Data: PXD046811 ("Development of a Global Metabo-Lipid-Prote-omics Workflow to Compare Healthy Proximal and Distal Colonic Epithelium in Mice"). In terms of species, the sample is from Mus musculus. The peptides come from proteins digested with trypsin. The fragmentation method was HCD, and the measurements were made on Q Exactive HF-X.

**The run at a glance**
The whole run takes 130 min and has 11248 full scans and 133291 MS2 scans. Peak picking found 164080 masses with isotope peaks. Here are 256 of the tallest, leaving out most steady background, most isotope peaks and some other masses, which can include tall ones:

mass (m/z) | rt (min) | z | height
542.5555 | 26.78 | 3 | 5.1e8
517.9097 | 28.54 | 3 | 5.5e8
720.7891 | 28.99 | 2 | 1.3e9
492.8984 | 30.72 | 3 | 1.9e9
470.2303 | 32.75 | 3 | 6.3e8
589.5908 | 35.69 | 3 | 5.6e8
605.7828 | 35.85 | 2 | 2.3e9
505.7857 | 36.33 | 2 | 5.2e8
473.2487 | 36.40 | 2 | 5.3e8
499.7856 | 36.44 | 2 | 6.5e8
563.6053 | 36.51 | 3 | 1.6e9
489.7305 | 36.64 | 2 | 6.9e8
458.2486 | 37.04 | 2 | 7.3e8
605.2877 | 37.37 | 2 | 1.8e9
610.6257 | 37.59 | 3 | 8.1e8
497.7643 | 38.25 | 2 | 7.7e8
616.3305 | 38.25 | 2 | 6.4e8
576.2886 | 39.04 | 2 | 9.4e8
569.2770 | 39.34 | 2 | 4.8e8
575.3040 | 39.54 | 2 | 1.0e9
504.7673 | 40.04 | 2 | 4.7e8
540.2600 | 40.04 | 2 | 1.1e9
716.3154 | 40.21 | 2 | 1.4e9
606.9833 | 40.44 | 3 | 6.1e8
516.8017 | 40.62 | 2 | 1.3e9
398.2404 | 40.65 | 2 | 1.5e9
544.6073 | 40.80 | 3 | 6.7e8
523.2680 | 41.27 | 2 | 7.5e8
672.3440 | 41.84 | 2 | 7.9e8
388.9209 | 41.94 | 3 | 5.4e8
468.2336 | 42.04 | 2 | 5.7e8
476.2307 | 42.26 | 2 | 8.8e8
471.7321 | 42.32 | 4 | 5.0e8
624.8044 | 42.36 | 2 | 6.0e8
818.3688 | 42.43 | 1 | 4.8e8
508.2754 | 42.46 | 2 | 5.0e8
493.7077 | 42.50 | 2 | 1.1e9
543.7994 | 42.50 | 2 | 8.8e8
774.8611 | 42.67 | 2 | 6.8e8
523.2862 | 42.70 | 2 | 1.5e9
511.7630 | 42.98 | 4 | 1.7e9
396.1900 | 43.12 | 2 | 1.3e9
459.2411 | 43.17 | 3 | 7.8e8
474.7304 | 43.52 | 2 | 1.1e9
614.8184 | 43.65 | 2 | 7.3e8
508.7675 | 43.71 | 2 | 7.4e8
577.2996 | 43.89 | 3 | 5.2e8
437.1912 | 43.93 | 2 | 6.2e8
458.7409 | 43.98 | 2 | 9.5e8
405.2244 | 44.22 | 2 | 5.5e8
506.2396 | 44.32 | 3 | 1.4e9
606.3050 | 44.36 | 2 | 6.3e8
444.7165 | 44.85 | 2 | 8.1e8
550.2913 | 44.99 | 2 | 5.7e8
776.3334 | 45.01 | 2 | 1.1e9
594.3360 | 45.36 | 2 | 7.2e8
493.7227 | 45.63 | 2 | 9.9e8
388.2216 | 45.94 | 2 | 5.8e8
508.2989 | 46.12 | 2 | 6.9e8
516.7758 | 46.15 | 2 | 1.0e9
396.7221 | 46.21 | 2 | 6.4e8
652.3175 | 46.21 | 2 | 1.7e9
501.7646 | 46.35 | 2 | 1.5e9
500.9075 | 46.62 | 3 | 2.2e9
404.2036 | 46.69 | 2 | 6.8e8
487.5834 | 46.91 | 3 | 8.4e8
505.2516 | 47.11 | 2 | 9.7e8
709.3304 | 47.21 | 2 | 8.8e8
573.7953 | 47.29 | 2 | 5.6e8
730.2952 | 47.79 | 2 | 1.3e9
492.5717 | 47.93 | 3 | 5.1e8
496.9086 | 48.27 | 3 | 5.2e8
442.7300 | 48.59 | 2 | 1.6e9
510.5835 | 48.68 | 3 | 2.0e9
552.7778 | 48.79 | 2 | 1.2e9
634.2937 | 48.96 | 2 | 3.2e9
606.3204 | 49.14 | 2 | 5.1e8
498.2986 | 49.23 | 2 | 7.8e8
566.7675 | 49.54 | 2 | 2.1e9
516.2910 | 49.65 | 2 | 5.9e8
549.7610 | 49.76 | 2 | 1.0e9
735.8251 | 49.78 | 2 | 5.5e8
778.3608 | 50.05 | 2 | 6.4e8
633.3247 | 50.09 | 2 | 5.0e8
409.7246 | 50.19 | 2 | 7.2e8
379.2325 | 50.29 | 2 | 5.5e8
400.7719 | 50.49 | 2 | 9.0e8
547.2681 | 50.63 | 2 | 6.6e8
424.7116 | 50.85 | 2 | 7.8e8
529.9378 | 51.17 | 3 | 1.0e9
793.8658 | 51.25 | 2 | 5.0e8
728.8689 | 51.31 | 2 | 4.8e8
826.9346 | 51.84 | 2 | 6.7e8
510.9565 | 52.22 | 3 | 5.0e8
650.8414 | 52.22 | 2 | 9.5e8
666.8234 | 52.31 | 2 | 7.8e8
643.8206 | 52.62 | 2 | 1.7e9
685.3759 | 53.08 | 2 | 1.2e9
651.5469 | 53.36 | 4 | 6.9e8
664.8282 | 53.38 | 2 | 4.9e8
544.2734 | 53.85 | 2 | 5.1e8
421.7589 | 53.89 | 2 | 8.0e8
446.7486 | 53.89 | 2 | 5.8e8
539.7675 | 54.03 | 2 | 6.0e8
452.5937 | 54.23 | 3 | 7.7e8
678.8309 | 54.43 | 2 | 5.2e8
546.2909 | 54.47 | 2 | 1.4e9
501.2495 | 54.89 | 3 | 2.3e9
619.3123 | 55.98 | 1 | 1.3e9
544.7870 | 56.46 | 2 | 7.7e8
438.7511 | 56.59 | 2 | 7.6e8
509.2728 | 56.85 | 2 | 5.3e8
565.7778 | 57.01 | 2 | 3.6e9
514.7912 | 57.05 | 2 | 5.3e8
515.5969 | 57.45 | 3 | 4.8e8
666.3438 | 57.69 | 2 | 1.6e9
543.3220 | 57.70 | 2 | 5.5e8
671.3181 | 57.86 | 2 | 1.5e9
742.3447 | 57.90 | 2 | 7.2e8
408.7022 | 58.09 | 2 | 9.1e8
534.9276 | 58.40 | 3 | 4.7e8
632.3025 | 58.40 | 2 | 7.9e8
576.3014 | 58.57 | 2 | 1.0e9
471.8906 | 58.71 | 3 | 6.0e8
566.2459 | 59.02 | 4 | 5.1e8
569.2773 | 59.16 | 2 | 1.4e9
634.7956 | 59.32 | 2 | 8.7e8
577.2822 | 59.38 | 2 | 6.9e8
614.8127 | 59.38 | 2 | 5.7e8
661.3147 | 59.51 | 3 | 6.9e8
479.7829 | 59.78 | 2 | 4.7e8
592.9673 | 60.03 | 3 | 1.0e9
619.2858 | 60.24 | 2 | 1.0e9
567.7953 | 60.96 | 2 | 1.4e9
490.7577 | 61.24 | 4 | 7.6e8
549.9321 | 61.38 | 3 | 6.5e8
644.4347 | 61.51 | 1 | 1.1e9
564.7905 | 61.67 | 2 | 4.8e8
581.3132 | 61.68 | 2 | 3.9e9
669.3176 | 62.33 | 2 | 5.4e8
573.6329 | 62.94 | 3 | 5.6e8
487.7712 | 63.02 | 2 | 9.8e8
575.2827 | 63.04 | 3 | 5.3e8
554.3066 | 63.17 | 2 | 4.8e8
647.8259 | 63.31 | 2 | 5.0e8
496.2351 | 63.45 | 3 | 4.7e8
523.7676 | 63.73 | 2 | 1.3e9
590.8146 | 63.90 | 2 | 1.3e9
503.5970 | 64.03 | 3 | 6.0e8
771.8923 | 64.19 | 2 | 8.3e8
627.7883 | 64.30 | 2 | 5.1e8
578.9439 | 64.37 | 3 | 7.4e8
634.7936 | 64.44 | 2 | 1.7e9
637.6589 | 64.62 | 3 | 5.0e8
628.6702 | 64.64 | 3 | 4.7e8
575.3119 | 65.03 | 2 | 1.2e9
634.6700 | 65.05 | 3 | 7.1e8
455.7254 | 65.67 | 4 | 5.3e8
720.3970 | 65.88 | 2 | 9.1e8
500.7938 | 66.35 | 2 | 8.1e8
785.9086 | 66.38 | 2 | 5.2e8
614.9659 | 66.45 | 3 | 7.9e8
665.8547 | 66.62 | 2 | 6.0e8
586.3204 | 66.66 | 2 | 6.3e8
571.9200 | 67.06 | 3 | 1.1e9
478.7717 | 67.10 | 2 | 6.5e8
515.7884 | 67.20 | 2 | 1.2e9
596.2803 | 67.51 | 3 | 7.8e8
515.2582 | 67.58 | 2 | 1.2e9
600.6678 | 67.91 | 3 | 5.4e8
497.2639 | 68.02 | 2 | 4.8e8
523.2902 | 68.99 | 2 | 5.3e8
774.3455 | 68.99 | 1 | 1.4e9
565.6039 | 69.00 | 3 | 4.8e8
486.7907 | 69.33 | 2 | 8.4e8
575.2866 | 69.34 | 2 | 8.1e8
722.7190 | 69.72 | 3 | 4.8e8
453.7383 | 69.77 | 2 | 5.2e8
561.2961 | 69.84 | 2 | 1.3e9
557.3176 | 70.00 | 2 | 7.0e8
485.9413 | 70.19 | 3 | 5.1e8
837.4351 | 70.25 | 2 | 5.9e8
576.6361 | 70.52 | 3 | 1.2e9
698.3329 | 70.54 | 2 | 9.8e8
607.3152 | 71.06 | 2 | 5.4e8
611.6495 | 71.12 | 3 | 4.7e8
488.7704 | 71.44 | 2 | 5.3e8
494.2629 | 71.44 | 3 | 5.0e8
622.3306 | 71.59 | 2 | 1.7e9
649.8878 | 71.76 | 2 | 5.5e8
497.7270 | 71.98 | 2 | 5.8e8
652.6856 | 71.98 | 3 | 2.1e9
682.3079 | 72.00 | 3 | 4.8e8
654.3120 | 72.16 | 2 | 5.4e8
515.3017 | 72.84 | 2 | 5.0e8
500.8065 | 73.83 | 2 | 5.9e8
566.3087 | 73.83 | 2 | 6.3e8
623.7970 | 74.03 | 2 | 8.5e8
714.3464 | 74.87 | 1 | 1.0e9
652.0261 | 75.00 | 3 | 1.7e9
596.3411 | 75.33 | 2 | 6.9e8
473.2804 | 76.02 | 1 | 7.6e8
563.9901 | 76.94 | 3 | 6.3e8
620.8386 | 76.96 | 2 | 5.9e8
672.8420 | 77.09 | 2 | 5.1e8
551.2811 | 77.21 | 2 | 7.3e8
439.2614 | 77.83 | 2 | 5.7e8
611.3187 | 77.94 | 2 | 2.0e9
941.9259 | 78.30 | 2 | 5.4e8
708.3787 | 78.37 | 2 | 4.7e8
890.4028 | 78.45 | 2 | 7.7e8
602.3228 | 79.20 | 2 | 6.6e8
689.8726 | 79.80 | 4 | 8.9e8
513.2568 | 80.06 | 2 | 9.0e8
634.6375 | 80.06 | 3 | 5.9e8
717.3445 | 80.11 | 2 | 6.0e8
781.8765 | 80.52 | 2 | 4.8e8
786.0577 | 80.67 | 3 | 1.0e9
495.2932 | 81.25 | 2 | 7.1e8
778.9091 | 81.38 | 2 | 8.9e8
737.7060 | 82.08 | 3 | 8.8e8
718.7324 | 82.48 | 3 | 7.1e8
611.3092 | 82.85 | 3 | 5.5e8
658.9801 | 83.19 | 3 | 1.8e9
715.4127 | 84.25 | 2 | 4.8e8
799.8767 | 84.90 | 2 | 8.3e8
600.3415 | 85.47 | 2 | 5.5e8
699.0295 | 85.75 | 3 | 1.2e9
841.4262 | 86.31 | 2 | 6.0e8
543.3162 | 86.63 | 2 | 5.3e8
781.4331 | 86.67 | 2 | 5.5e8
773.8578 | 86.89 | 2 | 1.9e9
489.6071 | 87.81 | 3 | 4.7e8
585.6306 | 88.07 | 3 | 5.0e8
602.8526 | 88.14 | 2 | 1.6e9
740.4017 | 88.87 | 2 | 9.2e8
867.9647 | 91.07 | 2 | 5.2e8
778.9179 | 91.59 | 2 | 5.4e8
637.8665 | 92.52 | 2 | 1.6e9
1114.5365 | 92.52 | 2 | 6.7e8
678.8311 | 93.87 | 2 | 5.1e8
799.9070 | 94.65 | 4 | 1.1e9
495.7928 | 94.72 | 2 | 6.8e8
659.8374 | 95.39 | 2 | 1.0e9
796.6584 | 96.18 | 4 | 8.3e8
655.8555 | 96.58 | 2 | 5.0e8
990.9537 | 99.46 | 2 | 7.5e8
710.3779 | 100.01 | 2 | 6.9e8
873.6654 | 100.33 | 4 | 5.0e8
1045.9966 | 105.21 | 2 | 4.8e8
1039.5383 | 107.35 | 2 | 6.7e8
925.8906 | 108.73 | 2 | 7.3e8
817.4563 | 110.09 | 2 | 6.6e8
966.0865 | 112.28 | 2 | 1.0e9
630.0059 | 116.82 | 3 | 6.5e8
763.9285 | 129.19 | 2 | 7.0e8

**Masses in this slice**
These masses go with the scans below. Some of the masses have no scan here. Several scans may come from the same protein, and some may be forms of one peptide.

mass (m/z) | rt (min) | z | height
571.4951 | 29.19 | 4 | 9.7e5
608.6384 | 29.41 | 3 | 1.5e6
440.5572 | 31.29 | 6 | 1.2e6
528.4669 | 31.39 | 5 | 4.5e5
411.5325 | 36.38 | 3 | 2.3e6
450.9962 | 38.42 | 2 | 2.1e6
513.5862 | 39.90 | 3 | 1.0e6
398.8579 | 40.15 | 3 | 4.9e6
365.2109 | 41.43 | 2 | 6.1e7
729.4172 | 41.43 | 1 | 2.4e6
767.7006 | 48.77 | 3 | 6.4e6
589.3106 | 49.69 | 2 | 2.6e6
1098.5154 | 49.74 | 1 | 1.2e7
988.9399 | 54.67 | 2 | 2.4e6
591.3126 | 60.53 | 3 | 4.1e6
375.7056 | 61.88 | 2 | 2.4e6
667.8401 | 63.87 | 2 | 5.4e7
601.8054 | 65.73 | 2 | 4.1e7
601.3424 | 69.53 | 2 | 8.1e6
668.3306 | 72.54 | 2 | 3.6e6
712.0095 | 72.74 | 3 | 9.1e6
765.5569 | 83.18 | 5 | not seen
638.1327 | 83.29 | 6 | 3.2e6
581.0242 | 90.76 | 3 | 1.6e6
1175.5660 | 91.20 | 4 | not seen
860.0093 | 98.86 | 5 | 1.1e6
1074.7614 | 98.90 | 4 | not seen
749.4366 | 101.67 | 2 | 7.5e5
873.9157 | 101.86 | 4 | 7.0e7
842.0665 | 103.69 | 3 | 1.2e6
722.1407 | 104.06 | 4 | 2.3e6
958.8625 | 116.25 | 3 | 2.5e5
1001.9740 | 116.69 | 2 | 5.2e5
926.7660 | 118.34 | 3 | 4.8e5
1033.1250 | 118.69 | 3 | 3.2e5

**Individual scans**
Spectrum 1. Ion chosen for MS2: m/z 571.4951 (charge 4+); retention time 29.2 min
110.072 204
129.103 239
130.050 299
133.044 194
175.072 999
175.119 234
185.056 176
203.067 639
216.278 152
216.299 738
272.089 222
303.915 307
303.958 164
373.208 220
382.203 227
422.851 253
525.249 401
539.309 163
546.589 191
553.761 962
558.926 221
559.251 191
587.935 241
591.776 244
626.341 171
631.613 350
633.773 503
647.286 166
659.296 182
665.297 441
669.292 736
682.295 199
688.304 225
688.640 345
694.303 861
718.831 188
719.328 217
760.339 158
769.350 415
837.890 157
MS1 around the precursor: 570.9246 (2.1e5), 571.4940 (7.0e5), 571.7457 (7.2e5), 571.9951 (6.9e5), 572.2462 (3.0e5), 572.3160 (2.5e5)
Labelled peaks: immonium H = 110.072 | immonium C(cam) = 133.044 | a(2) = 175.072 | y(1) = 175.119 | b(2)-H2O = 185.056 | b(2) = 203.067 | b(3)-H2O = 272.089 | y(6)²⁺ = 382.203 | y(12)³⁺ = 422.851 | y(10)²⁺ = 525.249 | y(4) = 539.309 | y(11)²⁺ = 553.761 | y(16)³⁺ = 558.926 | y(17)³⁺ = 587.935 | y(5) = 626.341 | y(18)³⁺ = 631.613 | y(12)²⁺ = 633.773 | y(19)³⁺ = 665.297 | y(13)²⁺ = 669.292 | y(20)³⁺ = 694.303 | y(14)²⁺ = 718.831 | y(14)²⁺+i = 719.328 | y(15)-H2O²⁺ = 760.339 | y(15)²⁺ = 769.350 | y(16)²⁺ = 837.890
Best candidate: DSSTMSHTVAC(cam)GGGGDHSHQVR
Posterior probability: 99%
From: Protein kinase C iota type (Prkci, Q62074)

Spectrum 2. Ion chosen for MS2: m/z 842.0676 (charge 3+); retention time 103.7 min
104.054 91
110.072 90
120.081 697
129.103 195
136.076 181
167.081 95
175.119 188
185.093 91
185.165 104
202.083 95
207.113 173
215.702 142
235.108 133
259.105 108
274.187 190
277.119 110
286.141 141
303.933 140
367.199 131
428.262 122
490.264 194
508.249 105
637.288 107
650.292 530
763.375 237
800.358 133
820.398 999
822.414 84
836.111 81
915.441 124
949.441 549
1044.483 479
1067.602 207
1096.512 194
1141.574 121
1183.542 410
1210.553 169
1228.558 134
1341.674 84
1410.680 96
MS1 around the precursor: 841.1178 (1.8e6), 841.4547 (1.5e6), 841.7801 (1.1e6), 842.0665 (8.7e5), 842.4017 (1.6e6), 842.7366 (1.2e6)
Labelled peaks: immonium M = 104.054 | immonium H = 110.072 | immonium F = 120.081 | int. PS-H2O = 167.081 | y(1) = 175.119 | int. PS = 185.093 | int. SF-CO = 207.113 | int. SF = 235.108 | y(2) = 274.187 | int. FE = 277.119 | b(3) = 286.141 | y(4) = 490.264 | y(5) = 650.292 | y(6) = 763.375 | y(7) = 820.398 | b(8) = 915.441 | y(8) = 949.441 | b(9) = 1044.483 | y(9) = 1096.512 | y(10) = 1183.542 | b(11)-H2O = 1210.553 | b(11) = 1228.558 | b(13)-H2O = 1410.680
Best candidate: GDIMITHFEPSISFEGLC(cam)SEVR
Posterior probability: 99%
From: Protein kinase C iota type (Prkci, Q62074)

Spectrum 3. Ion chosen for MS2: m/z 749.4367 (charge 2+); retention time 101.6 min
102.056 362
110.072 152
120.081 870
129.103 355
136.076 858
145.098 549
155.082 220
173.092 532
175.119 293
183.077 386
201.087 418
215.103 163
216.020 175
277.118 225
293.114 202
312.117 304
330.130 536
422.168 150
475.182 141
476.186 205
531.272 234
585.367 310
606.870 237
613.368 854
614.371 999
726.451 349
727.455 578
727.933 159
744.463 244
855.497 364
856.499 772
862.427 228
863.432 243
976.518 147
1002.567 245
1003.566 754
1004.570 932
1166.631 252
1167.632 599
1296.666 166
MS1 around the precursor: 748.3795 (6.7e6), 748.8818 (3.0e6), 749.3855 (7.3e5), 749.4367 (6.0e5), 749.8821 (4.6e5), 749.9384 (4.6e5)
Labelled peaks: y(1)-H2O = 129.103 | b(2) = 215.103 | y(11)²⁺ = 606.870 | y(7)-H2O = 726.451 | y(7) = 744.463
Best candidate: VDAPSLK(carb)GLINLSK
Posterior probability: 35%
Also possible: VDAPSLKGLINLSK(carb) - 5%
From: Decorin (Dcn, P28654), if the peptide is right

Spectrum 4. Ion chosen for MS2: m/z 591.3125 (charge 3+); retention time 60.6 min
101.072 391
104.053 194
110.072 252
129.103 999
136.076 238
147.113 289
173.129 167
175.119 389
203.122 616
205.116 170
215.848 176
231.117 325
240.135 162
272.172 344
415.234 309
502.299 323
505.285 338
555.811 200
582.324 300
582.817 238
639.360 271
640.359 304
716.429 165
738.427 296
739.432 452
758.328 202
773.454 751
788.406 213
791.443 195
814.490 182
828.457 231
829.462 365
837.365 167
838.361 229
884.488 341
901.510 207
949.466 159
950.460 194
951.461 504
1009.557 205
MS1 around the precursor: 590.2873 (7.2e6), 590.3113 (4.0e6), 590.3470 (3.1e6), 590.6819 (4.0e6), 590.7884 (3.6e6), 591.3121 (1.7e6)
Labelled peaks: immonium Q = 101.072 | y(1)-H2O = 129.103 | y(1) = 147.113 | b(2)-H2O = 240.135 | y(4) = 502.299 | y(6) = 716.429 | b(6) = 758.328 | y(7) = 773.454 | y(8)-NH3 = 884.488 | y(8) = 901.510
Best candidate: EKDEQQLQGTINQLK
Posterior probability: 90%
From: Early endosome antigen 1 (Eea1, Q8BL66)

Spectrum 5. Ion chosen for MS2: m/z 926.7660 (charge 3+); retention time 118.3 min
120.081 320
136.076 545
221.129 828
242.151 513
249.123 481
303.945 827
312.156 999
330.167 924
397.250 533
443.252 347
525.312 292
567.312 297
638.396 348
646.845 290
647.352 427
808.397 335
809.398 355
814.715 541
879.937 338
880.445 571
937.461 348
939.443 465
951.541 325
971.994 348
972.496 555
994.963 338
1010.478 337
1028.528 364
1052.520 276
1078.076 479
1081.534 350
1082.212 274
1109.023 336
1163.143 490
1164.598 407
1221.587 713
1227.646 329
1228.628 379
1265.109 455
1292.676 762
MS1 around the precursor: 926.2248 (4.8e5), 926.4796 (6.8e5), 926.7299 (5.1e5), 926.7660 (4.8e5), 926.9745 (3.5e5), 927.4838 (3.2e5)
Labelled peaks: immonium F = 120.081 | a(2) = 221.129 | b(2) = 249.123 | y(7) = 808.397 | y(7)+i = 809.398 | y(15)²⁺ = 879.937 | y(15)²⁺+i = 880.445 | y(16)²⁺ = 937.461 | y(8) = 939.443 | y(17)²⁺ = 994.963 | y(9) = 1010.478 | y(19)²⁺ = 1109.023 | y(21)²⁺ = 1221.587 | y(22)²⁺ = 1265.109
Best candidate: TFSPQDLDDGRFFQLAMSVC(cam)SSLR as its M+1 isotope
Posterior probability: 85%
From: Small ribosomal subunit protein mS39 (Ptcd3, Q14C51)

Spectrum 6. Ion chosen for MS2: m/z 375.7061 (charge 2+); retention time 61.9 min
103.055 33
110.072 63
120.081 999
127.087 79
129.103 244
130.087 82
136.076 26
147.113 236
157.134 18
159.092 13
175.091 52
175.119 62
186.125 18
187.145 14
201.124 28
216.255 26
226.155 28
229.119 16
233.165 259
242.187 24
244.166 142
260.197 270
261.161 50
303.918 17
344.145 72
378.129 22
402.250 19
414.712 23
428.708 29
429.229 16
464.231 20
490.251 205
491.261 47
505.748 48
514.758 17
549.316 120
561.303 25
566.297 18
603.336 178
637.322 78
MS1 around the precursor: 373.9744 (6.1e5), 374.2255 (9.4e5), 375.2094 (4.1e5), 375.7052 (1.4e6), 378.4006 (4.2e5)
Labelled peaks: -
Best candidate: no confident match

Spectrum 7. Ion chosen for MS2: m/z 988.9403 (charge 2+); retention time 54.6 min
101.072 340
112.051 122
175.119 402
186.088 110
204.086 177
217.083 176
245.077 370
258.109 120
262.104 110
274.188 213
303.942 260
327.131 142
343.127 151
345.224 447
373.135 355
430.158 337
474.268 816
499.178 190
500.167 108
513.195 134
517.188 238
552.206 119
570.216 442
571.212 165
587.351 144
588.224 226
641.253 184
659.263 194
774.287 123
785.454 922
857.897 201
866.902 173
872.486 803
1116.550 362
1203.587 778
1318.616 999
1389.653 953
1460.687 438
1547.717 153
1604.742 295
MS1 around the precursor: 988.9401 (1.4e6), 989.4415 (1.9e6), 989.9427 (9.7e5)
Labelled peaks: immonium Q = 101.072 | y(1) = 175.119 | int. QG = 186.088 | a(2) = 217.083 | b(2) = 245.077 | int. EQ = 258.109 | y(2) = 274.188 | y(3) = 345.224 | b(3) = 373.135 | b(4) = 430.158 | y(4) = 474.268 | b(5)-H2O = 499.178 | b(5)-NH3 = 500.167 | b(5) = 517.188 | b(6)-H2O = 570.216 | y(5) = 587.351 | b(6) = 588.224 | b(7)-H2O = 641.253 | b(7) = 659.263 | b(8) = 774.287 | y(7) = 785.454 | y(17)-H2O²⁺ = 857.897 | y(17)²⁺ = 866.902 | y(8) = 872.486 | y(10) = 1116.550 | y(11) = 1203.587 | y(12) = 1318.616 | y(13) = 1389.653 | y(14) = 1460.687 | y(15) = 1547.717 | y(16) = 1604.742
Best candidate: DEQGSAADSEDSPTIEAVR
Posterior probability: 99%
From: Delta-aminolevulinic acid dehydratase (Alad, P10518)

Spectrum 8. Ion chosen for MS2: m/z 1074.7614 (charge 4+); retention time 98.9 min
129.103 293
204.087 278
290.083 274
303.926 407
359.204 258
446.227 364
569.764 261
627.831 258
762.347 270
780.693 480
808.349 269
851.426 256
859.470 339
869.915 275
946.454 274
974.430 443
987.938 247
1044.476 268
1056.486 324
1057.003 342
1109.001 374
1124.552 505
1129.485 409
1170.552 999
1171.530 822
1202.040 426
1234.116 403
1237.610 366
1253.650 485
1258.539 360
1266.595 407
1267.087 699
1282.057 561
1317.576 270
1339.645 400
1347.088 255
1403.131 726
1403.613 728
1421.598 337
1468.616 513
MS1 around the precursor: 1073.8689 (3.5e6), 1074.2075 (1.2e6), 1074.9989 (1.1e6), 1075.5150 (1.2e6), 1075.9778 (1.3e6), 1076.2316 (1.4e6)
Labelled peaks: b(3)-H2O = 359.204 | y(7) = 851.426 | y(23)²⁺ = 1266.595 | y(23)²⁺+i = 1267.087 | y(25)²⁺ = 1403.131
Best candidate: KTFPSLLVAC(cam)DVC(cam)LC(cam)PYTSHGHC(cam)GLLSENGAFLAEESR
Posterior probability: 60%
From: Delta-aminolevulinic acid dehydratase (Alad, P10518), if the peptide is right

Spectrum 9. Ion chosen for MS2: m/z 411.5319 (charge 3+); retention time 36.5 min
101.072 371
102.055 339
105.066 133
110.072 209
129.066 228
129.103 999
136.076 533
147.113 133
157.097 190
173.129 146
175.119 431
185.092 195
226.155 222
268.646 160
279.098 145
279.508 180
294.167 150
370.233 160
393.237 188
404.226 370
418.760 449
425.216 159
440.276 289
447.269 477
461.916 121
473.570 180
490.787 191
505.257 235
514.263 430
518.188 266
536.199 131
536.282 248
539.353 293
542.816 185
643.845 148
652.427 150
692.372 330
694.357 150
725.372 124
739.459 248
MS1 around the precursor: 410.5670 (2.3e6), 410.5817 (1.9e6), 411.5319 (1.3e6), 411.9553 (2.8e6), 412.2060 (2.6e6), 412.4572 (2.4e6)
Labelled peaks: immonium Q = 101.072 | immonium H = 110.072 | immonium Y = 136.076 | y(1) = 175.119 | y(4)²⁺ = 268.646 | y(4) = 536.282 | y(6) = 694.357
Best candidate: SQWHSAPYTR
Posterior probability: 90%
From: Peroxisomal N(1)-acetyl-spermine/spermidine oxidase (Paox, Q8C0L6)
Likely co-fragmented peptide: QEYDESGPSIVHRK/4 at m/z 411.96, with y(1) = 147.113 | y(3) = 440.276 | b(4) = 536.199 | y(5) = 652.427 | y(6) = 739.459

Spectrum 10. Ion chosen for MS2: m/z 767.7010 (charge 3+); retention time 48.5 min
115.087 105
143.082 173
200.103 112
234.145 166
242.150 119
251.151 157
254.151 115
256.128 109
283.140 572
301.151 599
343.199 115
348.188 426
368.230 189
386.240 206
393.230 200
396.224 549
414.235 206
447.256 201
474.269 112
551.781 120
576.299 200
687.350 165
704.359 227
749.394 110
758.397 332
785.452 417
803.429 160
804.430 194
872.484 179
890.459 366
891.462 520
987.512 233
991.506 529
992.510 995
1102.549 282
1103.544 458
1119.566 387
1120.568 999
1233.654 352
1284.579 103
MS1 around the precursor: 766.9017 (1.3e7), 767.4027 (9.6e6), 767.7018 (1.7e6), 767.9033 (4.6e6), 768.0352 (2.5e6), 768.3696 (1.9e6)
Against scan 7, this peptide measures about 324.22 Da heavier. Shared peaks include scan 7's y(4), y(7) and y(8).
Labelled peaks: y(7)²⁺ = 393.230 | y(4) = 474.269 | y(7) = 785.452 | y(8) = 872.484 | y(9) = 987.512
Best candidate: VPKDEQGSAADSEDSPTIEAVR
Posterior probability: 60%
From: Delta-aminolevulinic acid dehydratase (Alad, P10518), if the peptide is right

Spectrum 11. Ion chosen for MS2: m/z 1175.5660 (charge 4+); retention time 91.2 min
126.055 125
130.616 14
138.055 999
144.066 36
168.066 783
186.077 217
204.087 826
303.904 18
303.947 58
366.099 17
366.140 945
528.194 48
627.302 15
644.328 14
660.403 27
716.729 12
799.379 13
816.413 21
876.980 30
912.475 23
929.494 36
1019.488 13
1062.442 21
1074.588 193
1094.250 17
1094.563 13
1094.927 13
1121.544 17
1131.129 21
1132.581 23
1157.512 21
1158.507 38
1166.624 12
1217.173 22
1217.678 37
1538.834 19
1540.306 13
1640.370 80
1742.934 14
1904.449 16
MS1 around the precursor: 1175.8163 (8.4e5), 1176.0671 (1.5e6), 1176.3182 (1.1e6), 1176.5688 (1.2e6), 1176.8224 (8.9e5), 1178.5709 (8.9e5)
Labelled peaks: -
Best candidate: unidentified

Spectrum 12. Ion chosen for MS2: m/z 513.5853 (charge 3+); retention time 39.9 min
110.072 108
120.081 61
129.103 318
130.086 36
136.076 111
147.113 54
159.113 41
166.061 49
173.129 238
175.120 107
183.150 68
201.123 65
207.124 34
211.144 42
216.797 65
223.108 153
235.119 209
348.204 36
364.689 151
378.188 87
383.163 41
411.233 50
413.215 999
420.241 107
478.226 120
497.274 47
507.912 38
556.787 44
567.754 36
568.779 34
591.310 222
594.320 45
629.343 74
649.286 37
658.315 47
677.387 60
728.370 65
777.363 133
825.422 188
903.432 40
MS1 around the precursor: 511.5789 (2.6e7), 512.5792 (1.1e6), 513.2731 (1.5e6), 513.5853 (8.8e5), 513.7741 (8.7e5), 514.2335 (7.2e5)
Labelled peaks: immonium H = 110.072 | immonium F = 120.081 | y(1)-H2O = 129.103 | y(1)-NH3 = 130.086 | immonium Y = 136.076 | y(1) = 147.113 | y(2)-NH3 = 201.123 | prec-NH3³⁺ = 507.912 | y(10)²⁺ = 567.754 | y(5) = 594.320 | y(11)²⁺ = 649.286 | y(8) = 903.432
Best candidate: KLYC(cam)AN(deam)GHTFQAK
Posterior probability: 85%
From: Protein kinase C iota type (Prkci, Q62074)

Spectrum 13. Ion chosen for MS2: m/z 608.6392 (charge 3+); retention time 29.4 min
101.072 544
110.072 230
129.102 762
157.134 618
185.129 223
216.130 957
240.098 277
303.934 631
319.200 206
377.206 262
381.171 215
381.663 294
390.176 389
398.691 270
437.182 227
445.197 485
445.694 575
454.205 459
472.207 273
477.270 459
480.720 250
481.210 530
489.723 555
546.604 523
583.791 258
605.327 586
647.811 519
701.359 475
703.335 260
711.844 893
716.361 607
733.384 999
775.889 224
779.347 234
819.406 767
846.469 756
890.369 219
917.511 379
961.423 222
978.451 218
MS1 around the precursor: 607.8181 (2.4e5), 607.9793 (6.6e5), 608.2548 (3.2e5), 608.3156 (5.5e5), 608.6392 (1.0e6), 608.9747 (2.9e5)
Labelled peaks: a(1) = 101.072 | immonium H = 110.072 | y(1)-H2O = 129.102 | int. AL-CO = 157.134 | int. AL = 185.129 | b(2)-NH3 = 240.098 | y(3) = 319.200 | b(6)-H2O²⁺ = 381.171 | b(6)-NH3²⁺ = 381.663 | b(6)²⁺ = 390.176 | b(7)-H2O²⁺ = 445.197 | b(7)-NH3²⁺ = 445.694 | b(7)²⁺ = 454.205 | y(5) = 477.270 | b(8)-H2O²⁺ = 480.720 | b(8)-NH3²⁺ = 481.210 | b(8)²⁺ = 489.723 | y(6) = 605.327 | y(7)-NH3 = 716.361 | y(7) = 733.384 | y(14)-NH3²⁺ = 775.889 | b(6) = 779.347 | y(8) = 846.469 | b(7)-NH3 = 890.369 | y(9) = 917.511 | b(8)-NH3 = 961.423 | b(8) = 978.451
Best candidate: QQHQEQQALQQSATAK
Posterior probability: 90%
From: Early endosome antigen 1 (Eea1, Q8BL66)

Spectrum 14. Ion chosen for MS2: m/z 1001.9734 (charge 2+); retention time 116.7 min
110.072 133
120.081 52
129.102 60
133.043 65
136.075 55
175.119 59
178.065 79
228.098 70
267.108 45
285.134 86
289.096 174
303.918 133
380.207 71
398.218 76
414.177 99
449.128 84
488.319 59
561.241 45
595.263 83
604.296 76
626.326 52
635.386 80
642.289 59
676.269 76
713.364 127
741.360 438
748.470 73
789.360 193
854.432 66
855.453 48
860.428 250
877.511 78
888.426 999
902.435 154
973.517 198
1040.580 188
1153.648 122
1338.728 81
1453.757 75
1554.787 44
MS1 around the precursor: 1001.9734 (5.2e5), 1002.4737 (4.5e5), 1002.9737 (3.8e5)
Labelled peaks: immonium F = 120.081 | a(1) = 133.043 | immonium Y = 136.075 | y(1) = 175.119 | b(2) = 289.096 | b(3) = 449.128 | y(4) = 488.319 | y(5) = 635.386 | y(6) = 748.470 | y(7) = 877.511 | y(8) = 1040.580 | y(9) = 1153.648 | y(11) = 1338.728 | y(12) = 1453.757 | y(13) = 1554.787
Best candidate: C(cam)QC(cam)TDGQIYEIFSLIR
Posterior probability: 99%
From: Dihydropyrimidinase-related protein 4 (Dpysl4, O35098)

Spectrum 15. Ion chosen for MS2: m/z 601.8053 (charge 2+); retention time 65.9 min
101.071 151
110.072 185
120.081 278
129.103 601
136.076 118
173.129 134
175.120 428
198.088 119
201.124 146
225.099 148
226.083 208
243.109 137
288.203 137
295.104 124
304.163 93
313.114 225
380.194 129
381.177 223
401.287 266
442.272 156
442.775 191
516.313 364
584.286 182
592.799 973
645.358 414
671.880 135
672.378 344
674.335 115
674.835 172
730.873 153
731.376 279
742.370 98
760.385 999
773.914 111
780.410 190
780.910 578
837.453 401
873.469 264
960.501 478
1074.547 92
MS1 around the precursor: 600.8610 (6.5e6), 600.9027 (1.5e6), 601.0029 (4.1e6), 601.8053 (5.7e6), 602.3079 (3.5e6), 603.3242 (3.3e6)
Labelled peaks: a(1) = 101.071 | int. SL-CO = 173.129 | y(1) = 175.120 | int. SL = 201.124 | b(2)-H2O = 225.099 | b(2)-NH3 = 226.083 | b(2) = 243.109 | y(2) = 288.203 | b(3)-NH3 = 313.114 | y(3) = 401.287 | y(4) = 516.313 | prec-H2O²⁺ = 592.799 | y(5) = 645.358 | y(6)-H2O = 742.370 | y(6) = 760.385 | y(7) = 873.469 | y(8) = 960.501 | y(9) = 1074.547
Best candidate: QNSLDEDLIR
Posterior probability: 99%
From: Ubiquitin-like modifier-activating enzyme 1 (Uba1, Q02053)

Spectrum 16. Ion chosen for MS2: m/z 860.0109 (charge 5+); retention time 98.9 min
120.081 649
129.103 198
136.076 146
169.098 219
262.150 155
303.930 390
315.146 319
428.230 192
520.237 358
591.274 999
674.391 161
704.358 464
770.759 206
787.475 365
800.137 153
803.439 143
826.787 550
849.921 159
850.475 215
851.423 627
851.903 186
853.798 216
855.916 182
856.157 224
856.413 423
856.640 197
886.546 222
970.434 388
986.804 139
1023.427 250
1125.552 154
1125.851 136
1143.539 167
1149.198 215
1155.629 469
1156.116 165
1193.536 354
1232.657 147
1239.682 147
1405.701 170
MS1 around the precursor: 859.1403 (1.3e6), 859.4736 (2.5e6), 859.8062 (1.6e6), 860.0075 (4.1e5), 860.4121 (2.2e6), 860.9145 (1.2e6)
Labelled peaks: immonium F = 120.081 | immonium Y = 136.076 | y(2) = 262.150 | y(4) = 520.237 | y(5) = 591.274 | b(6) = 674.391 | y(6) = 704.358 | b(7) = 787.475 | y(7) = 851.423 | prec-H2O⁵⁺ = 856.413 | b(8) = 886.546 | b(31)³⁺ = 1149.198 | b(11) = 1232.657
Best candidate: KTFPSLLVAC(cam)DVC(cam)LC(cam)PYTSHGHC(cam)GLLSENGAFLAEESR
Posterior probability: 60%
From: Delta-aminolevulinic acid dehydratase (Alad, P10518), if the peptide is right

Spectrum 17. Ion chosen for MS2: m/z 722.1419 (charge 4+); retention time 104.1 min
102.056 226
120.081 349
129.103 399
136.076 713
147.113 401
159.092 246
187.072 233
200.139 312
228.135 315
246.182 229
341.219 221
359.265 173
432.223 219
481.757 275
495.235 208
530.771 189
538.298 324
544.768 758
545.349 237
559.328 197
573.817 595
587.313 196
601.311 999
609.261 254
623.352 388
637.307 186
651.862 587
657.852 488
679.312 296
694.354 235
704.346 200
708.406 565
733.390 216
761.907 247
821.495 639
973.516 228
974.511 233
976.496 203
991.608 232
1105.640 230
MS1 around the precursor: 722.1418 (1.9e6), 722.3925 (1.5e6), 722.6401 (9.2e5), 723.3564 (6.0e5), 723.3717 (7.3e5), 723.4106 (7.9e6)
Labelled peaks: immonium E = 102.056 | y(1)-H2O = 129.103 | immonium Y = 136.076 | y(1) = 147.113 | immonium W = 159.092 | int. GE = 187.072 | int. AVG = 228.135 | y(2) = 246.182 | int. LAVG = 341.219 | y(3) = 359.265 | b(8)²⁺ = 432.223 | b(9)²⁺ = 481.757 | b(10)²⁺ = 538.298 | y(4) = 545.349 | b(11)²⁺ = 573.817 | b(12)²⁺ = 623.352 | b(13)²⁺ = 651.862 | y(5) = 708.406 | b(14)²⁺ = 733.390 | b(15)²⁺ = 761.907 | y(6) = 821.495 | y(8) = 991.608 | y(9) = 1105.640
Best candidate: TPDKVNHAVLAVGYGEQNGLLYWIVK as its M+1 isotope
Posterior probability: 95%
From: Pro-cathepsin H (Ctsh, P49935)

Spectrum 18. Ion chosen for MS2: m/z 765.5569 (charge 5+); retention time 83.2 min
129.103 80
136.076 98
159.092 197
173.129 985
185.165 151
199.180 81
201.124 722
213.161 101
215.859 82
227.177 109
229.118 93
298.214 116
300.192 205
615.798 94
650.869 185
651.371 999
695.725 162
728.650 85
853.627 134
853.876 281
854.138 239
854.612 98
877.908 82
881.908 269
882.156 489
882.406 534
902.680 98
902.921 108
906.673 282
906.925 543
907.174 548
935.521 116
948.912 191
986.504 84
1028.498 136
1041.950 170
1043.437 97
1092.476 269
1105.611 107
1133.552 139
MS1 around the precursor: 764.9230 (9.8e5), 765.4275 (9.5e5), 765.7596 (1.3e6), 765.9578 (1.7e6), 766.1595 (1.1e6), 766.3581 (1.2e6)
Labelled peaks: immonium Y = 136.076 | immonium W = 159.092 | a(2) = 173.129 | b(2) = 201.124 | b(3) = 300.192 | y(16)³⁺ = 728.650 | y(14)²⁺ = 948.912 | y(15)²⁺ = 1041.950 | y(16)²⁺ = 1092.476
Best candidate: SLVLQRPQTWGDC(cam)VTWAC(cam)HHWHTQYC(cam)NNIR
Posterior probability: 60%
From: Ubiquitin-like modifier-activating enzyme 1 (Uba1, Q02053), if the peptide is right

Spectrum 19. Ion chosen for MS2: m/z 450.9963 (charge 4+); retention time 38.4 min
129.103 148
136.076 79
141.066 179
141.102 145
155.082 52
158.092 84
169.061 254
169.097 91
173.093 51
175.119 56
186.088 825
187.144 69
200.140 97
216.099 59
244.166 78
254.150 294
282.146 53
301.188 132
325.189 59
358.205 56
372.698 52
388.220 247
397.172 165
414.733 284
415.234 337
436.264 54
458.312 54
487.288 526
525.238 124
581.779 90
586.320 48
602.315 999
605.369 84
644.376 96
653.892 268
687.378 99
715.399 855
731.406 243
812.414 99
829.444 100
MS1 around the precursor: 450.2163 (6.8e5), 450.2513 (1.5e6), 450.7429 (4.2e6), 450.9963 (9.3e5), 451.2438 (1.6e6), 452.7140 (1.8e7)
Labelled peaks: -
Best candidate: unidentified

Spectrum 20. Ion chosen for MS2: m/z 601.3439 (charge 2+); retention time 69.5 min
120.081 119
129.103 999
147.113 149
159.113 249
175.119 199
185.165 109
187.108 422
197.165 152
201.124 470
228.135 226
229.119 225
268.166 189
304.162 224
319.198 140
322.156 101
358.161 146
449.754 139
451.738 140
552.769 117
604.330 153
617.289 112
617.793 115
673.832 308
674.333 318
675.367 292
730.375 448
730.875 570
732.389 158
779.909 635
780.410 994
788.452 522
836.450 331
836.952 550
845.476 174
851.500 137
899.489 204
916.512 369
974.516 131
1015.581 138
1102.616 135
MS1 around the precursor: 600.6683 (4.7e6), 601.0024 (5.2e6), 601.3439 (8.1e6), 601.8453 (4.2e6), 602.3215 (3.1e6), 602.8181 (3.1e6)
Labelled peaks: y(1)-H2O = 129.103 | y(1) = 147.113 | a(2) = 159.113 | b(2) = 187.108 | y(2)-NH3 = 201.124 | b(3)-H2O = 268.166 | y(3) = 319.198 | y(8)-H2O²⁺ = 449.754 | y(6) = 675.367 | y(7) = 788.452 | y(8)-NH3 = 899.489 | y(8) = 916.512 | y(9) = 1015.581 | y(10) = 1102.616
Best candidate: VSVQLDQLTAK
Posterior probability: 99%
From: Early endosome antigen 1 (Eea1, Q8BL66)

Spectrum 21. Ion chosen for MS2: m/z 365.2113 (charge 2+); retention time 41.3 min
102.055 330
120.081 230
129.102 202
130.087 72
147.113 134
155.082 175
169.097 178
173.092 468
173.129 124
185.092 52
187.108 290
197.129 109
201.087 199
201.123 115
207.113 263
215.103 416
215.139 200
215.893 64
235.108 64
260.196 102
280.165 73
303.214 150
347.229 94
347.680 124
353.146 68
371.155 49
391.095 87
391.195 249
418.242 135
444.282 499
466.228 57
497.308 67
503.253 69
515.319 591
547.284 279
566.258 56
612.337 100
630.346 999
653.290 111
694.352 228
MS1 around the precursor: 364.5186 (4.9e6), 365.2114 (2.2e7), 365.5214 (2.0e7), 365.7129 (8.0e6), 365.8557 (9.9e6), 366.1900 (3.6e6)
Labelled peaks: y(1)-H2O = 129.102 | y(1)-NH3 = 130.087 | y(1) = 147.113 | int. AP = 169.097 | int. SL-CO = 173.129 | int. PS = 185.092 | a(2) = 187.108 | int. SL = 201.123 | b(2) = 215.103 | y(2) = 260.196 | y(3) = 347.229 | int. DAPS = 371.155 | y(4) = 444.282 | y(5)-H2O = 497.308 | y(5) = 515.319 | y(6)-H2O = 612.337 | y(6) = 630.346
Best candidate: VDAPSLK
Posterior probability: 99%
From: Decorin (Dcn, P28654)

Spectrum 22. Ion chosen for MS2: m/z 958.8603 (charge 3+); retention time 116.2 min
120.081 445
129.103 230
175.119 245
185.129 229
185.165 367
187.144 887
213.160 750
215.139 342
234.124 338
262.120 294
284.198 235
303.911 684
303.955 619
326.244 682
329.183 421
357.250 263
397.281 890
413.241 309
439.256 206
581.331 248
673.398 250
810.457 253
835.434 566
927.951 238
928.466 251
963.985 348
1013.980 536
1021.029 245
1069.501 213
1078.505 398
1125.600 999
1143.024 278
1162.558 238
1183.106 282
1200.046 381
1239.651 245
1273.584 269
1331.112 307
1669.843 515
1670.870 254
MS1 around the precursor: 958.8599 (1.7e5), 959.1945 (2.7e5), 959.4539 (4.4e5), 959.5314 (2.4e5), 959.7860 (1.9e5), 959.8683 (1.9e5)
Labelled peaks: immonium F = 120.081 | y(1) = 175.119 | int. LA = 185.129 | a(2) = 185.165 | b(2) = 213.160 | int. VLA = 284.198 | b(3) = 326.244 | b(4) = 397.281 | int. LAID = 413.241 | int. IDPL = 439.256 | int. PLLDAA = 581.331 | y(6) = 673.398 | y(7) = 810.457 | y(15)²⁺ = 835.434 | y(18)²⁺ = 963.985 | y(21)²⁺ = 1125.600 | y(22)²⁺ = 1183.106 | y(23)²⁺ = 1239.651
Best candidate: LVLAIDPLLDAAPVDTTAFQHGSLLQR
Posterior probability: 90%
From: Pyridine nucleotide-disulfide oxidoreductase domain-containing protein 2 (Pyroxd2, Q3U4I7)

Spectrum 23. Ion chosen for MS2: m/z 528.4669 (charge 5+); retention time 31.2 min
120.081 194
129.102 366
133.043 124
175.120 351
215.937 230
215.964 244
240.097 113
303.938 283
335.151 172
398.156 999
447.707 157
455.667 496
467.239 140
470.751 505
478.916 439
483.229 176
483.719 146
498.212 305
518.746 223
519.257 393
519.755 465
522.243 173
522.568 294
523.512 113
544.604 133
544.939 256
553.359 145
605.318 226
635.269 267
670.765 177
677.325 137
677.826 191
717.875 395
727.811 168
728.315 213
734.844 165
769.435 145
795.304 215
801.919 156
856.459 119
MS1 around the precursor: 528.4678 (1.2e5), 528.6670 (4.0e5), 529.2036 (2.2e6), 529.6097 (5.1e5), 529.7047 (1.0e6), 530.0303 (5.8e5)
Labelled peaks: immonium C(cam) = 133.043 | y(1) = 175.120 | y(2) = 335.151 | b(8)²⁺ = 447.707 | y(12)³⁺ = 478.916 | b(9)²⁺ = 483.229 | b(10)²⁺ = 518.746 | y(10)²⁺ = 605.318 | y(12)²⁺ = 717.875 | b(15)-H2O²⁺ = 734.844 | y(14)²⁺ = 801.919
Best candidate: HRDDTTPAAAPAPQGLEHGKRPC(cam)R
Posterior probability: 90%
From: FAD-linked sulfhydryl oxidase ALR (Gfer, P56213)

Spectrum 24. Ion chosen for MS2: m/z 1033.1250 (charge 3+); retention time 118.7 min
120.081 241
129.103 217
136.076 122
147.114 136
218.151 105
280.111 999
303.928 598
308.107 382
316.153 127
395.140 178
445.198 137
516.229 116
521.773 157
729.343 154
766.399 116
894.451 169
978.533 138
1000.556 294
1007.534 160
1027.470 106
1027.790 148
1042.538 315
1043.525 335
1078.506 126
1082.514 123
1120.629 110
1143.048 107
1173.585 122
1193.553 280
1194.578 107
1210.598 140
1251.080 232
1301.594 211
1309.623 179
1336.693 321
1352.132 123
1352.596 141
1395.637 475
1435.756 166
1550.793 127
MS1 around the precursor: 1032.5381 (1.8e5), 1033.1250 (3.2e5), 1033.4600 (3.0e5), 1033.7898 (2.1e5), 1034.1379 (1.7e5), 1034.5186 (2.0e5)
Labelled peaks: immonium F = 120.081 | y(1)-H2O = 129.103 | immonium Y = 136.076 | y(1) = 147.114 | y(2) = 218.151 | a(2) = 280.111 | b(2) = 308.107 | int. DVT = 316.153 | b(3) = 395.140 | prec-NH3³⁺ = 1027.470 | y(18)²⁺ = 1078.506 | y(9) = 1082.514 | y(19)²⁺ = 1143.048 | y(20)²⁺ = 1193.553 | y(10) = 1210.598 | y(21)²⁺ = 1251.080 | y(22)²⁺ = 1301.594 | y(23)²⁺ = 1352.132 | y(24)²⁺ = 1395.637
Best candidate: C(cam)FSTTDTEC(cam)DLTDEIVKDVTWAYEAK
Posterior probability: 90%
From: Tissue factor (F3, P20352)

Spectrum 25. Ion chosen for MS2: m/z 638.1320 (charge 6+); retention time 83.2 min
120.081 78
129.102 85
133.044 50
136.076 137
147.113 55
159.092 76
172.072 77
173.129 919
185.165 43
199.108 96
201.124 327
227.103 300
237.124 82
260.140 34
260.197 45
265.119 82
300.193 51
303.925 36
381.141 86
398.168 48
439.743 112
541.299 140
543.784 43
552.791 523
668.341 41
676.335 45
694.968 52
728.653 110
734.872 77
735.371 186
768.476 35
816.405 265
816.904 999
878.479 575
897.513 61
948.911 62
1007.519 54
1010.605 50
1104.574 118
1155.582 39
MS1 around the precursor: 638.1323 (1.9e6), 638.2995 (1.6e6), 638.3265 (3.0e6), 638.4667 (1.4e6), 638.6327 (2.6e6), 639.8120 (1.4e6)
Labelled peaks: immonium C(cam) = 133.044 | immonium Y = 136.076 | immonium W = 159.092 | a(2) = 173.129 | b(2) = 201.124 | b(3) = 300.193 | y(15)³⁺ = 694.968 | y(16)³⁺ = 728.653 | y(14)²⁺ = 948.911
Best candidate: SLVLQRPQTWGDC(cam)VTWAC(cam)HHWHTQYC(cam)NNIR
Posterior probability: 60%
From: Ubiquitin-like modifier-activating enzyme 1 (Uba1, Q02053), if the peptide is right
Likely co-fragmented peptide: GNPEPIFSWTK/2 at m/z 638.32, with y(1) = 147.113 | b(2) = 172.072 | b(4) = 398.168 | y(5) = 668.341 | y(7) = 878.479 | y(8) = 1007.519 | y(9) = 1104.574

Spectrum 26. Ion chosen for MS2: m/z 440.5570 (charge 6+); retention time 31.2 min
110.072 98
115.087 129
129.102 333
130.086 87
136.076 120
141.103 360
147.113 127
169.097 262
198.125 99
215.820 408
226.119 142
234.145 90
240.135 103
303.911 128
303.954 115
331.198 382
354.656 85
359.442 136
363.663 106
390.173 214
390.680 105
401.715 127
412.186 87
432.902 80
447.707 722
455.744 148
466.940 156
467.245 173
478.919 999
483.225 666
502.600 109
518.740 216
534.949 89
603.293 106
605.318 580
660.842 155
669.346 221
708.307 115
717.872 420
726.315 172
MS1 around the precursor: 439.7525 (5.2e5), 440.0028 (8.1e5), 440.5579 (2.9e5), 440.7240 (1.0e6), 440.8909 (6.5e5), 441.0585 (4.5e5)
Same neutral mass as scan 23, at another charge and at about the same time. The peaks in common include that scan's b(8)²⁺, b(9)²⁺, b(10)²⁺, y(10)²⁺, y(12)²⁺ and y(12)³⁺.
Labelled peaks: immonium H = 110.072 | int. PA-CO = 141.103 | int. PA = 169.097 | int. PQ-CO = 198.125 | int. PQ = 226.119 | int. PAA = 240.135 | b(6)-H2O²⁺ = 354.656 | b(6)²⁺ = 363.663 | b(7)²⁺ = 412.186 | b(8)²⁺ = 447.707 | y(7)²⁺ = 455.744 | y(12)³⁺ = 478.919 | b(9)²⁺ = 483.225 | y(13)³⁺ = 502.600 | b(10)²⁺ = 518.740 | y(14)³⁺ = 534.949 | y(10)²⁺ = 605.318 | y(11)-NH3²⁺ = 660.842 | y(11)²⁺ = 669.346 | b(6)-H2O = 708.307 | y(12)²⁺ = 717.872 | b(6) = 726.315
Best candidate: HRDDTTPAAAPAPQGLEHGKRPC(cam)R
Posterior probability: 90%
From: FAD-linked sulfhydryl oxidase ALR (Gfer, P56213)

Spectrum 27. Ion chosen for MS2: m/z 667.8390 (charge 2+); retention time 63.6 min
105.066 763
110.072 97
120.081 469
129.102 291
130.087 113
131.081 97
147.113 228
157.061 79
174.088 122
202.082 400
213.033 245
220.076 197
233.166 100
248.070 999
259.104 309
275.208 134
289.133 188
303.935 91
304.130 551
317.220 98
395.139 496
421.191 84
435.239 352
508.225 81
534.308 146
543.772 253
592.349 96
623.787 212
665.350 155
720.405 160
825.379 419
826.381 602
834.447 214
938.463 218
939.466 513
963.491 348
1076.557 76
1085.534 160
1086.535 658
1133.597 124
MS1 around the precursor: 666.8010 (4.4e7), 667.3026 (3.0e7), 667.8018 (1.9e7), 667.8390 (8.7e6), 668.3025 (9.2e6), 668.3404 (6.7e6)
Labelled peaks: immonium F = 120.081 | y(1)-H2O = 129.102 | y(1)-NH3 = 130.087 | y(1) = 147.113 | a(2) = 174.088 | b(2) = 202.082 | b(3) = 259.104 | y(3) = 317.220 | y(5) = 592.349 | y(7) = 720.405 | y(8) = 834.447 | y(9) = 963.491 | y(11) = 1133.597
Best candidate: NSGIENGAFQGLK
Posterior probability: 99%
From: Decorin (Dcn, P28654)

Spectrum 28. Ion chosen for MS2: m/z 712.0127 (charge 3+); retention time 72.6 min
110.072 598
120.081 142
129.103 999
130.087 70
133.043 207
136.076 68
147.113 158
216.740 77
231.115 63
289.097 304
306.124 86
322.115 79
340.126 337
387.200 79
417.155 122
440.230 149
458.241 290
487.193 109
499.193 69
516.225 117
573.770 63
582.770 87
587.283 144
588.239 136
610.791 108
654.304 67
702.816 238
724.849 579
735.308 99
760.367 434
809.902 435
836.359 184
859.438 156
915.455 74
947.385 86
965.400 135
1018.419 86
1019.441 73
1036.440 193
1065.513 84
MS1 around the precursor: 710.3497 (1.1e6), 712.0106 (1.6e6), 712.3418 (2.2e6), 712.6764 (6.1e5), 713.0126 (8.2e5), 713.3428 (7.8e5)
Labelled peaks: y(1)-H2O = 129.103 | y(1)-NH3 = 130.087 | immonium C(cam) = 133.043 | y(1) = 147.113 | b(3) = 289.097 | b(4) = 417.155 | b(5)-NH3 = 499.193 | b(5) = 516.225 | y(13)²⁺ = 724.849 | y(14)²⁺ = 760.367 | y(15)²⁺ = 809.902 | y(16)²⁺ = 859.438
Best candidate: AGC(cam)QVVAPSDMMDGRVEAIK
Posterior probability: 90%
From: Delta-aminolevulinic acid dehydratase (Alad, P10518)

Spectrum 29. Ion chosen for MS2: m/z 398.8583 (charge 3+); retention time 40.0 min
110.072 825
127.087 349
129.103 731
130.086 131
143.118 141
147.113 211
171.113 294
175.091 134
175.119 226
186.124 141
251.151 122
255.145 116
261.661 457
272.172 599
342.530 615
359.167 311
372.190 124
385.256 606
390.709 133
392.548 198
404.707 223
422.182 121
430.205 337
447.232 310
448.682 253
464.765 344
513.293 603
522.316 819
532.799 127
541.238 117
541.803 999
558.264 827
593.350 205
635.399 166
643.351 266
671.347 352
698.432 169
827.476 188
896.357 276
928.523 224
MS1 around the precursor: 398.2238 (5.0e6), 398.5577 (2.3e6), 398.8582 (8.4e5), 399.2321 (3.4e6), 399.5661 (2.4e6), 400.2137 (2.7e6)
Labelled peaks: a(2) = 143.118 | b(2) = 171.113 | y(1) = 175.119 | y(3) = 422.182 | y(7)²⁺ = 448.682 | y(9)²⁺ = 541.238 | y(7) = 896.357
Best candidate: LGKPDFDC(cam)SR
Posterior probability: 90%
From: FAD-linked sulfhydryl oxidase ALR (Gfer, P56213)
Likely co-fragmented peptide: RSDAQIHIPR/3 at m/z 398.22, with y(2) = 272.172 | b(3) = 359.167 | y(3) = 385.256 | b(4) = 430.205 | y(4) = 522.316 | b(5) = 558.264 | y(5) = 635.399 | b(6) = 671.347

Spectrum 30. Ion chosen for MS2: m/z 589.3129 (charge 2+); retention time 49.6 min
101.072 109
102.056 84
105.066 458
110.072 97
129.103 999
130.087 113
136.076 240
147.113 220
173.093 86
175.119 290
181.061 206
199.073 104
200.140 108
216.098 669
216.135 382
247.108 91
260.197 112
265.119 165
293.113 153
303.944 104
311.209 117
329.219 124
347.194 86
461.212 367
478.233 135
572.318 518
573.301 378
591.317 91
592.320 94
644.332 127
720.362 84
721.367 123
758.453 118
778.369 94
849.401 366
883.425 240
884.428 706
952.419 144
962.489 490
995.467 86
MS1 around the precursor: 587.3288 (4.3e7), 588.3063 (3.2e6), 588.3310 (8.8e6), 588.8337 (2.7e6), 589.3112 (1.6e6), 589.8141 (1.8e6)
Labelled peaks: immonium E = 102.056 | y(1)-H2O = 129.103 | y(1)-NH3 = 130.087 | y(1) = 147.113 | b(2) = 216.135 | y(2) = 260.197 | b(3)-H2O = 311.209 | b(3) = 329.219 | y(6) = 778.369 | y(7) = 849.401 | y(8) = 962.489
Best candidate: SKLAEMEEIK
Posterior probability: 99%
From: Early endosome antigen 1 (Eea1, Q8BL66)

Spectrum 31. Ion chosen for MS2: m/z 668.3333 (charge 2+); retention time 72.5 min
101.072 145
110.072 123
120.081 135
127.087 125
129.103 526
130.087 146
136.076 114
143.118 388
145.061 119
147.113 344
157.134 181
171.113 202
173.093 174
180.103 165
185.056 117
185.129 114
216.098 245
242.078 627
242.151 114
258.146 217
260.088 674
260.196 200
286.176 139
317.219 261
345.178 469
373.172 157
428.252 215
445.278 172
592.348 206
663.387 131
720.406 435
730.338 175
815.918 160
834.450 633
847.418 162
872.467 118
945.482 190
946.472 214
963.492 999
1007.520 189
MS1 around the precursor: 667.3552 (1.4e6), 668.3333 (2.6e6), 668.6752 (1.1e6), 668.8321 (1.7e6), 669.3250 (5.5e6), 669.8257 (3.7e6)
Compared with scan 27, this peptide measures about 0.99 Da heavier. Shared peaks include scan 27's y(1), y(3), y(5), y(7), y(8) and y(9). Shifted by that mass: that scan's b(3) to 260.088.
Labelled peaks: immonium Q = 101.072 | immonium F = 120.081 | y(1)-H2O = 129.103 | y(1)-NH3 = 130.087 | int. GI-CO = 143.118 | int. SG = 145.061 | y(1) = 147.113 | int. GI = 171.113 | b(2)-H2O = 185.056 | b(3)-H2O = 242.078 | int. SGI = 258.146 | b(3) = 260.088 | y(2) = 260.196 | y(3) = 317.219 | a(4) = 345.178 | b(4) = 373.172 | y(4)-NH3 = 428.252 | y(4) = 445.278 | y(5) = 592.348 | y(6) = 663.387 | y(7) = 720.406 | y(8) = 834.450 | y(9)-H2O = 945.482 | y(9)-NH3 = 946.472 | y(9) = 963.492
Best candidate: N(deam)SGIENGAFQGLK
Posterior probability: 98%
From: Decorin (Dcn, P28654)

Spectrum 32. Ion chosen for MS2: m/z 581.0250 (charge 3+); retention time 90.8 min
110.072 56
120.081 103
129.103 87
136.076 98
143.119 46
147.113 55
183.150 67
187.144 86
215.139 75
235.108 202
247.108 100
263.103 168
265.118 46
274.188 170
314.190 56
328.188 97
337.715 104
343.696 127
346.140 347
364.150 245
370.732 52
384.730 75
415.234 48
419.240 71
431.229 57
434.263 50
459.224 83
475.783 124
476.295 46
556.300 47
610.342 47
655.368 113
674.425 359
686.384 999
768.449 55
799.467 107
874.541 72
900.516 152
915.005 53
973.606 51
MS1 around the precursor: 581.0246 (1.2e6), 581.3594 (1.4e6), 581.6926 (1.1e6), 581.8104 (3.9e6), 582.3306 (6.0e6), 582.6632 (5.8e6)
Labelled peaks: immonium H = 110.072 | immonium F = 120.081 | y(1)-H2O = 129.103 | y(1) = 147.113 | a(2) = 183.150 | b(6)²⁺ = 328.188 | y(6)²⁺ = 337.715 | b(7)²⁺ = 384.730 | int. PLGF = 415.234 | b(4) = 419.240 | b(8)²⁺ = 434.263 | b(9)-H2O²⁺ = 475.783 | b(5) = 556.300 | b(6) = 655.368 | y(6) = 674.425 | b(7) = 768.449 | y(8) = 874.541 | y(9) = 973.606
Best candidate: LPAHHVIVTVPLGFLK
Posterior probability: 90%
From: Peroxisomal N(1)-acetyl-spermine/spermidine oxidase (Paox, Q8C0L6)
Likely co-fragmented peptide: DFTLPISDVR/2 at m/z 581.81, with b(2) = 263.103 | y(2) = 274.188 | b(3) = 364.150 | y(6) = 686.384 | y(7) = 799.467 | y(8) = 900.516

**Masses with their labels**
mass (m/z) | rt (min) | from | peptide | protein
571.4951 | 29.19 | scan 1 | DSSTMSHTVAC(cam)GGGGDHSHQVR | Prkci
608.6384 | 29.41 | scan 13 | QQHQEQQALQQSATAK | Eea1
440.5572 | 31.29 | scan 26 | HRDDTTPAAAPAPQGLEHGKRPC(cam)R | Gfer
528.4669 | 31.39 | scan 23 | HRDDTTPAAAPAPQGLEHGKRPC(cam)R | Gfer
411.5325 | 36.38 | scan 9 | SQWHSAPYTR | Paox
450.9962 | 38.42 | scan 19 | not assigned | -
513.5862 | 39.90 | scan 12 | KLYC(cam)AN(deam)GHTFQAK | Prkci
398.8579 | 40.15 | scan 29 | LGKPDFDC(cam)SR | Gfer
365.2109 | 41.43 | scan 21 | VDAPSLK | Dcn
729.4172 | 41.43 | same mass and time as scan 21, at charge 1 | VDAPSLK | Dcn
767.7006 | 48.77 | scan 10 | VPKDEQGSAADSEDSPTIEAVR (uncertain) | Alad, if the peptide is right
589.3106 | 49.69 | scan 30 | SKLAEMEEIK | Eea1
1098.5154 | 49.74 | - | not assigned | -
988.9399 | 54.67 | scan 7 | DEQGSAADSEDSPTIEAVR | Alad
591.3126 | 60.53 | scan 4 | EKDEQQLQGTINQLK | Eea1
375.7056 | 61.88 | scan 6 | not assigned | -
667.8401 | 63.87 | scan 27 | NSGIENGAFQGLK | Dcn
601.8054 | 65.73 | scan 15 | QNSLDEDLIR | Uba1
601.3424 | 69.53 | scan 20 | VSVQLDQLTAK | Eea1
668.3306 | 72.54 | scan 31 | N(deam)SGIENGAFQGLK | Dcn
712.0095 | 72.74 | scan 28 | AGC(cam)QVVAPSDMMDGRVEAIK | Alad
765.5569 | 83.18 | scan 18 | SLVLQRPQTWGDC(cam)VTWAC(cam)HHWHTQYC(cam)NNIR (uncertain) | Uba1, if the peptide is right
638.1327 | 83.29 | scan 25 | SLVLQRPQTWGDC(cam)VTWAC(cam)HHWHTQYC(cam)NNIR (uncertain) | Uba1, if the peptide is right
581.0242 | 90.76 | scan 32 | LPAHHVIVTVPLGFLK | Paox
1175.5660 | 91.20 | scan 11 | not assigned | -
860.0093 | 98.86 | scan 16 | KTFPSLLVAC(cam)DVC(cam)LC(cam)PYTSHGHC(cam)GLLSENGAFLAEESR (uncertain) | Alad, if the peptide is right
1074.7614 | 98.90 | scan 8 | KTFPSLLVAC(cam)DVC(cam)LC(cam)PYTSHGHC(cam)GLLSENGAFLAEESR (uncertain) | Alad, if the peptide is right
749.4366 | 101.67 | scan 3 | VDAPSLK(carb)GLINLSK (only a guess) | Dcn, if the peptide is right
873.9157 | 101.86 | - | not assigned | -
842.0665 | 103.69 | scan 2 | GDIMITHFEPSISFEGLC(cam)SEVR | Prkci
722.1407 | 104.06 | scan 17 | TPDKVNHAVLAVGYGEQNGLLYWIVK as its M+1 isotope | Ctsh
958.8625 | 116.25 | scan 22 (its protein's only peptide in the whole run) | LVLAIDPLLDAAPVDTTAFQHGSLLQR | Pyroxd2 (rests on one peptide)
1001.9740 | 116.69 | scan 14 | C(cam)QC(cam)TDGQIYEIFSLIR | Dpysl4
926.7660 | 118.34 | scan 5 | TFSPQDLDDGRFFQLAMSVC(cam)SSLR as its M+1 isotope | Ptcd3
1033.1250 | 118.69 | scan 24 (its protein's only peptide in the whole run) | C(cam)FSTTDTEC(cam)DLTDEIVKDVTWAYEAK | F3 (rests on one peptide)

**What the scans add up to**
- Scans 1, 2 and 12: 3 peptides of Protein kinase C iota type (Prkci, Q62074). These scans cover residues 6-27, 34-55 and 134-146 of its 595 residues.
- Scans 4, 13, 20 and 30: 4 peptides of Early endosome antigen 1 (Eea1, Q8BL66). These scans cover residues 488-503, 686-696, 951-965 and 1124-1133 of its 1411 residues.
- Scans 7 and 28: 2 peptides of Delta-aminolevulinic acid dehydratase (Alad, P10518). These scans cover residues 88-106 and 160-179 of its 330 residues. Scans 8, 10 and 16 may belong here too.
- Scans 9 and 32: 2 peptides of Peroxisomal N(1)-acetyl-spermine/spermidine oxidase (Paox, Q8C0L6). These scans cover residues 271-286 and 418-427 of its 504 residues.
- Scans 21, 27 and 31: 2 peptides of Decorin (Dcn, P28654). These scans cover residues 183-195 and 231-237 of its 354 residues. Scan 3 may belong here too.
- Scans 23, 26 and 29: 2 peptides of FAD-linked sulfhydryl oxidase ALR (Gfer, P56213). These scans cover residues 42-65 and 174-183 of its 198 residues.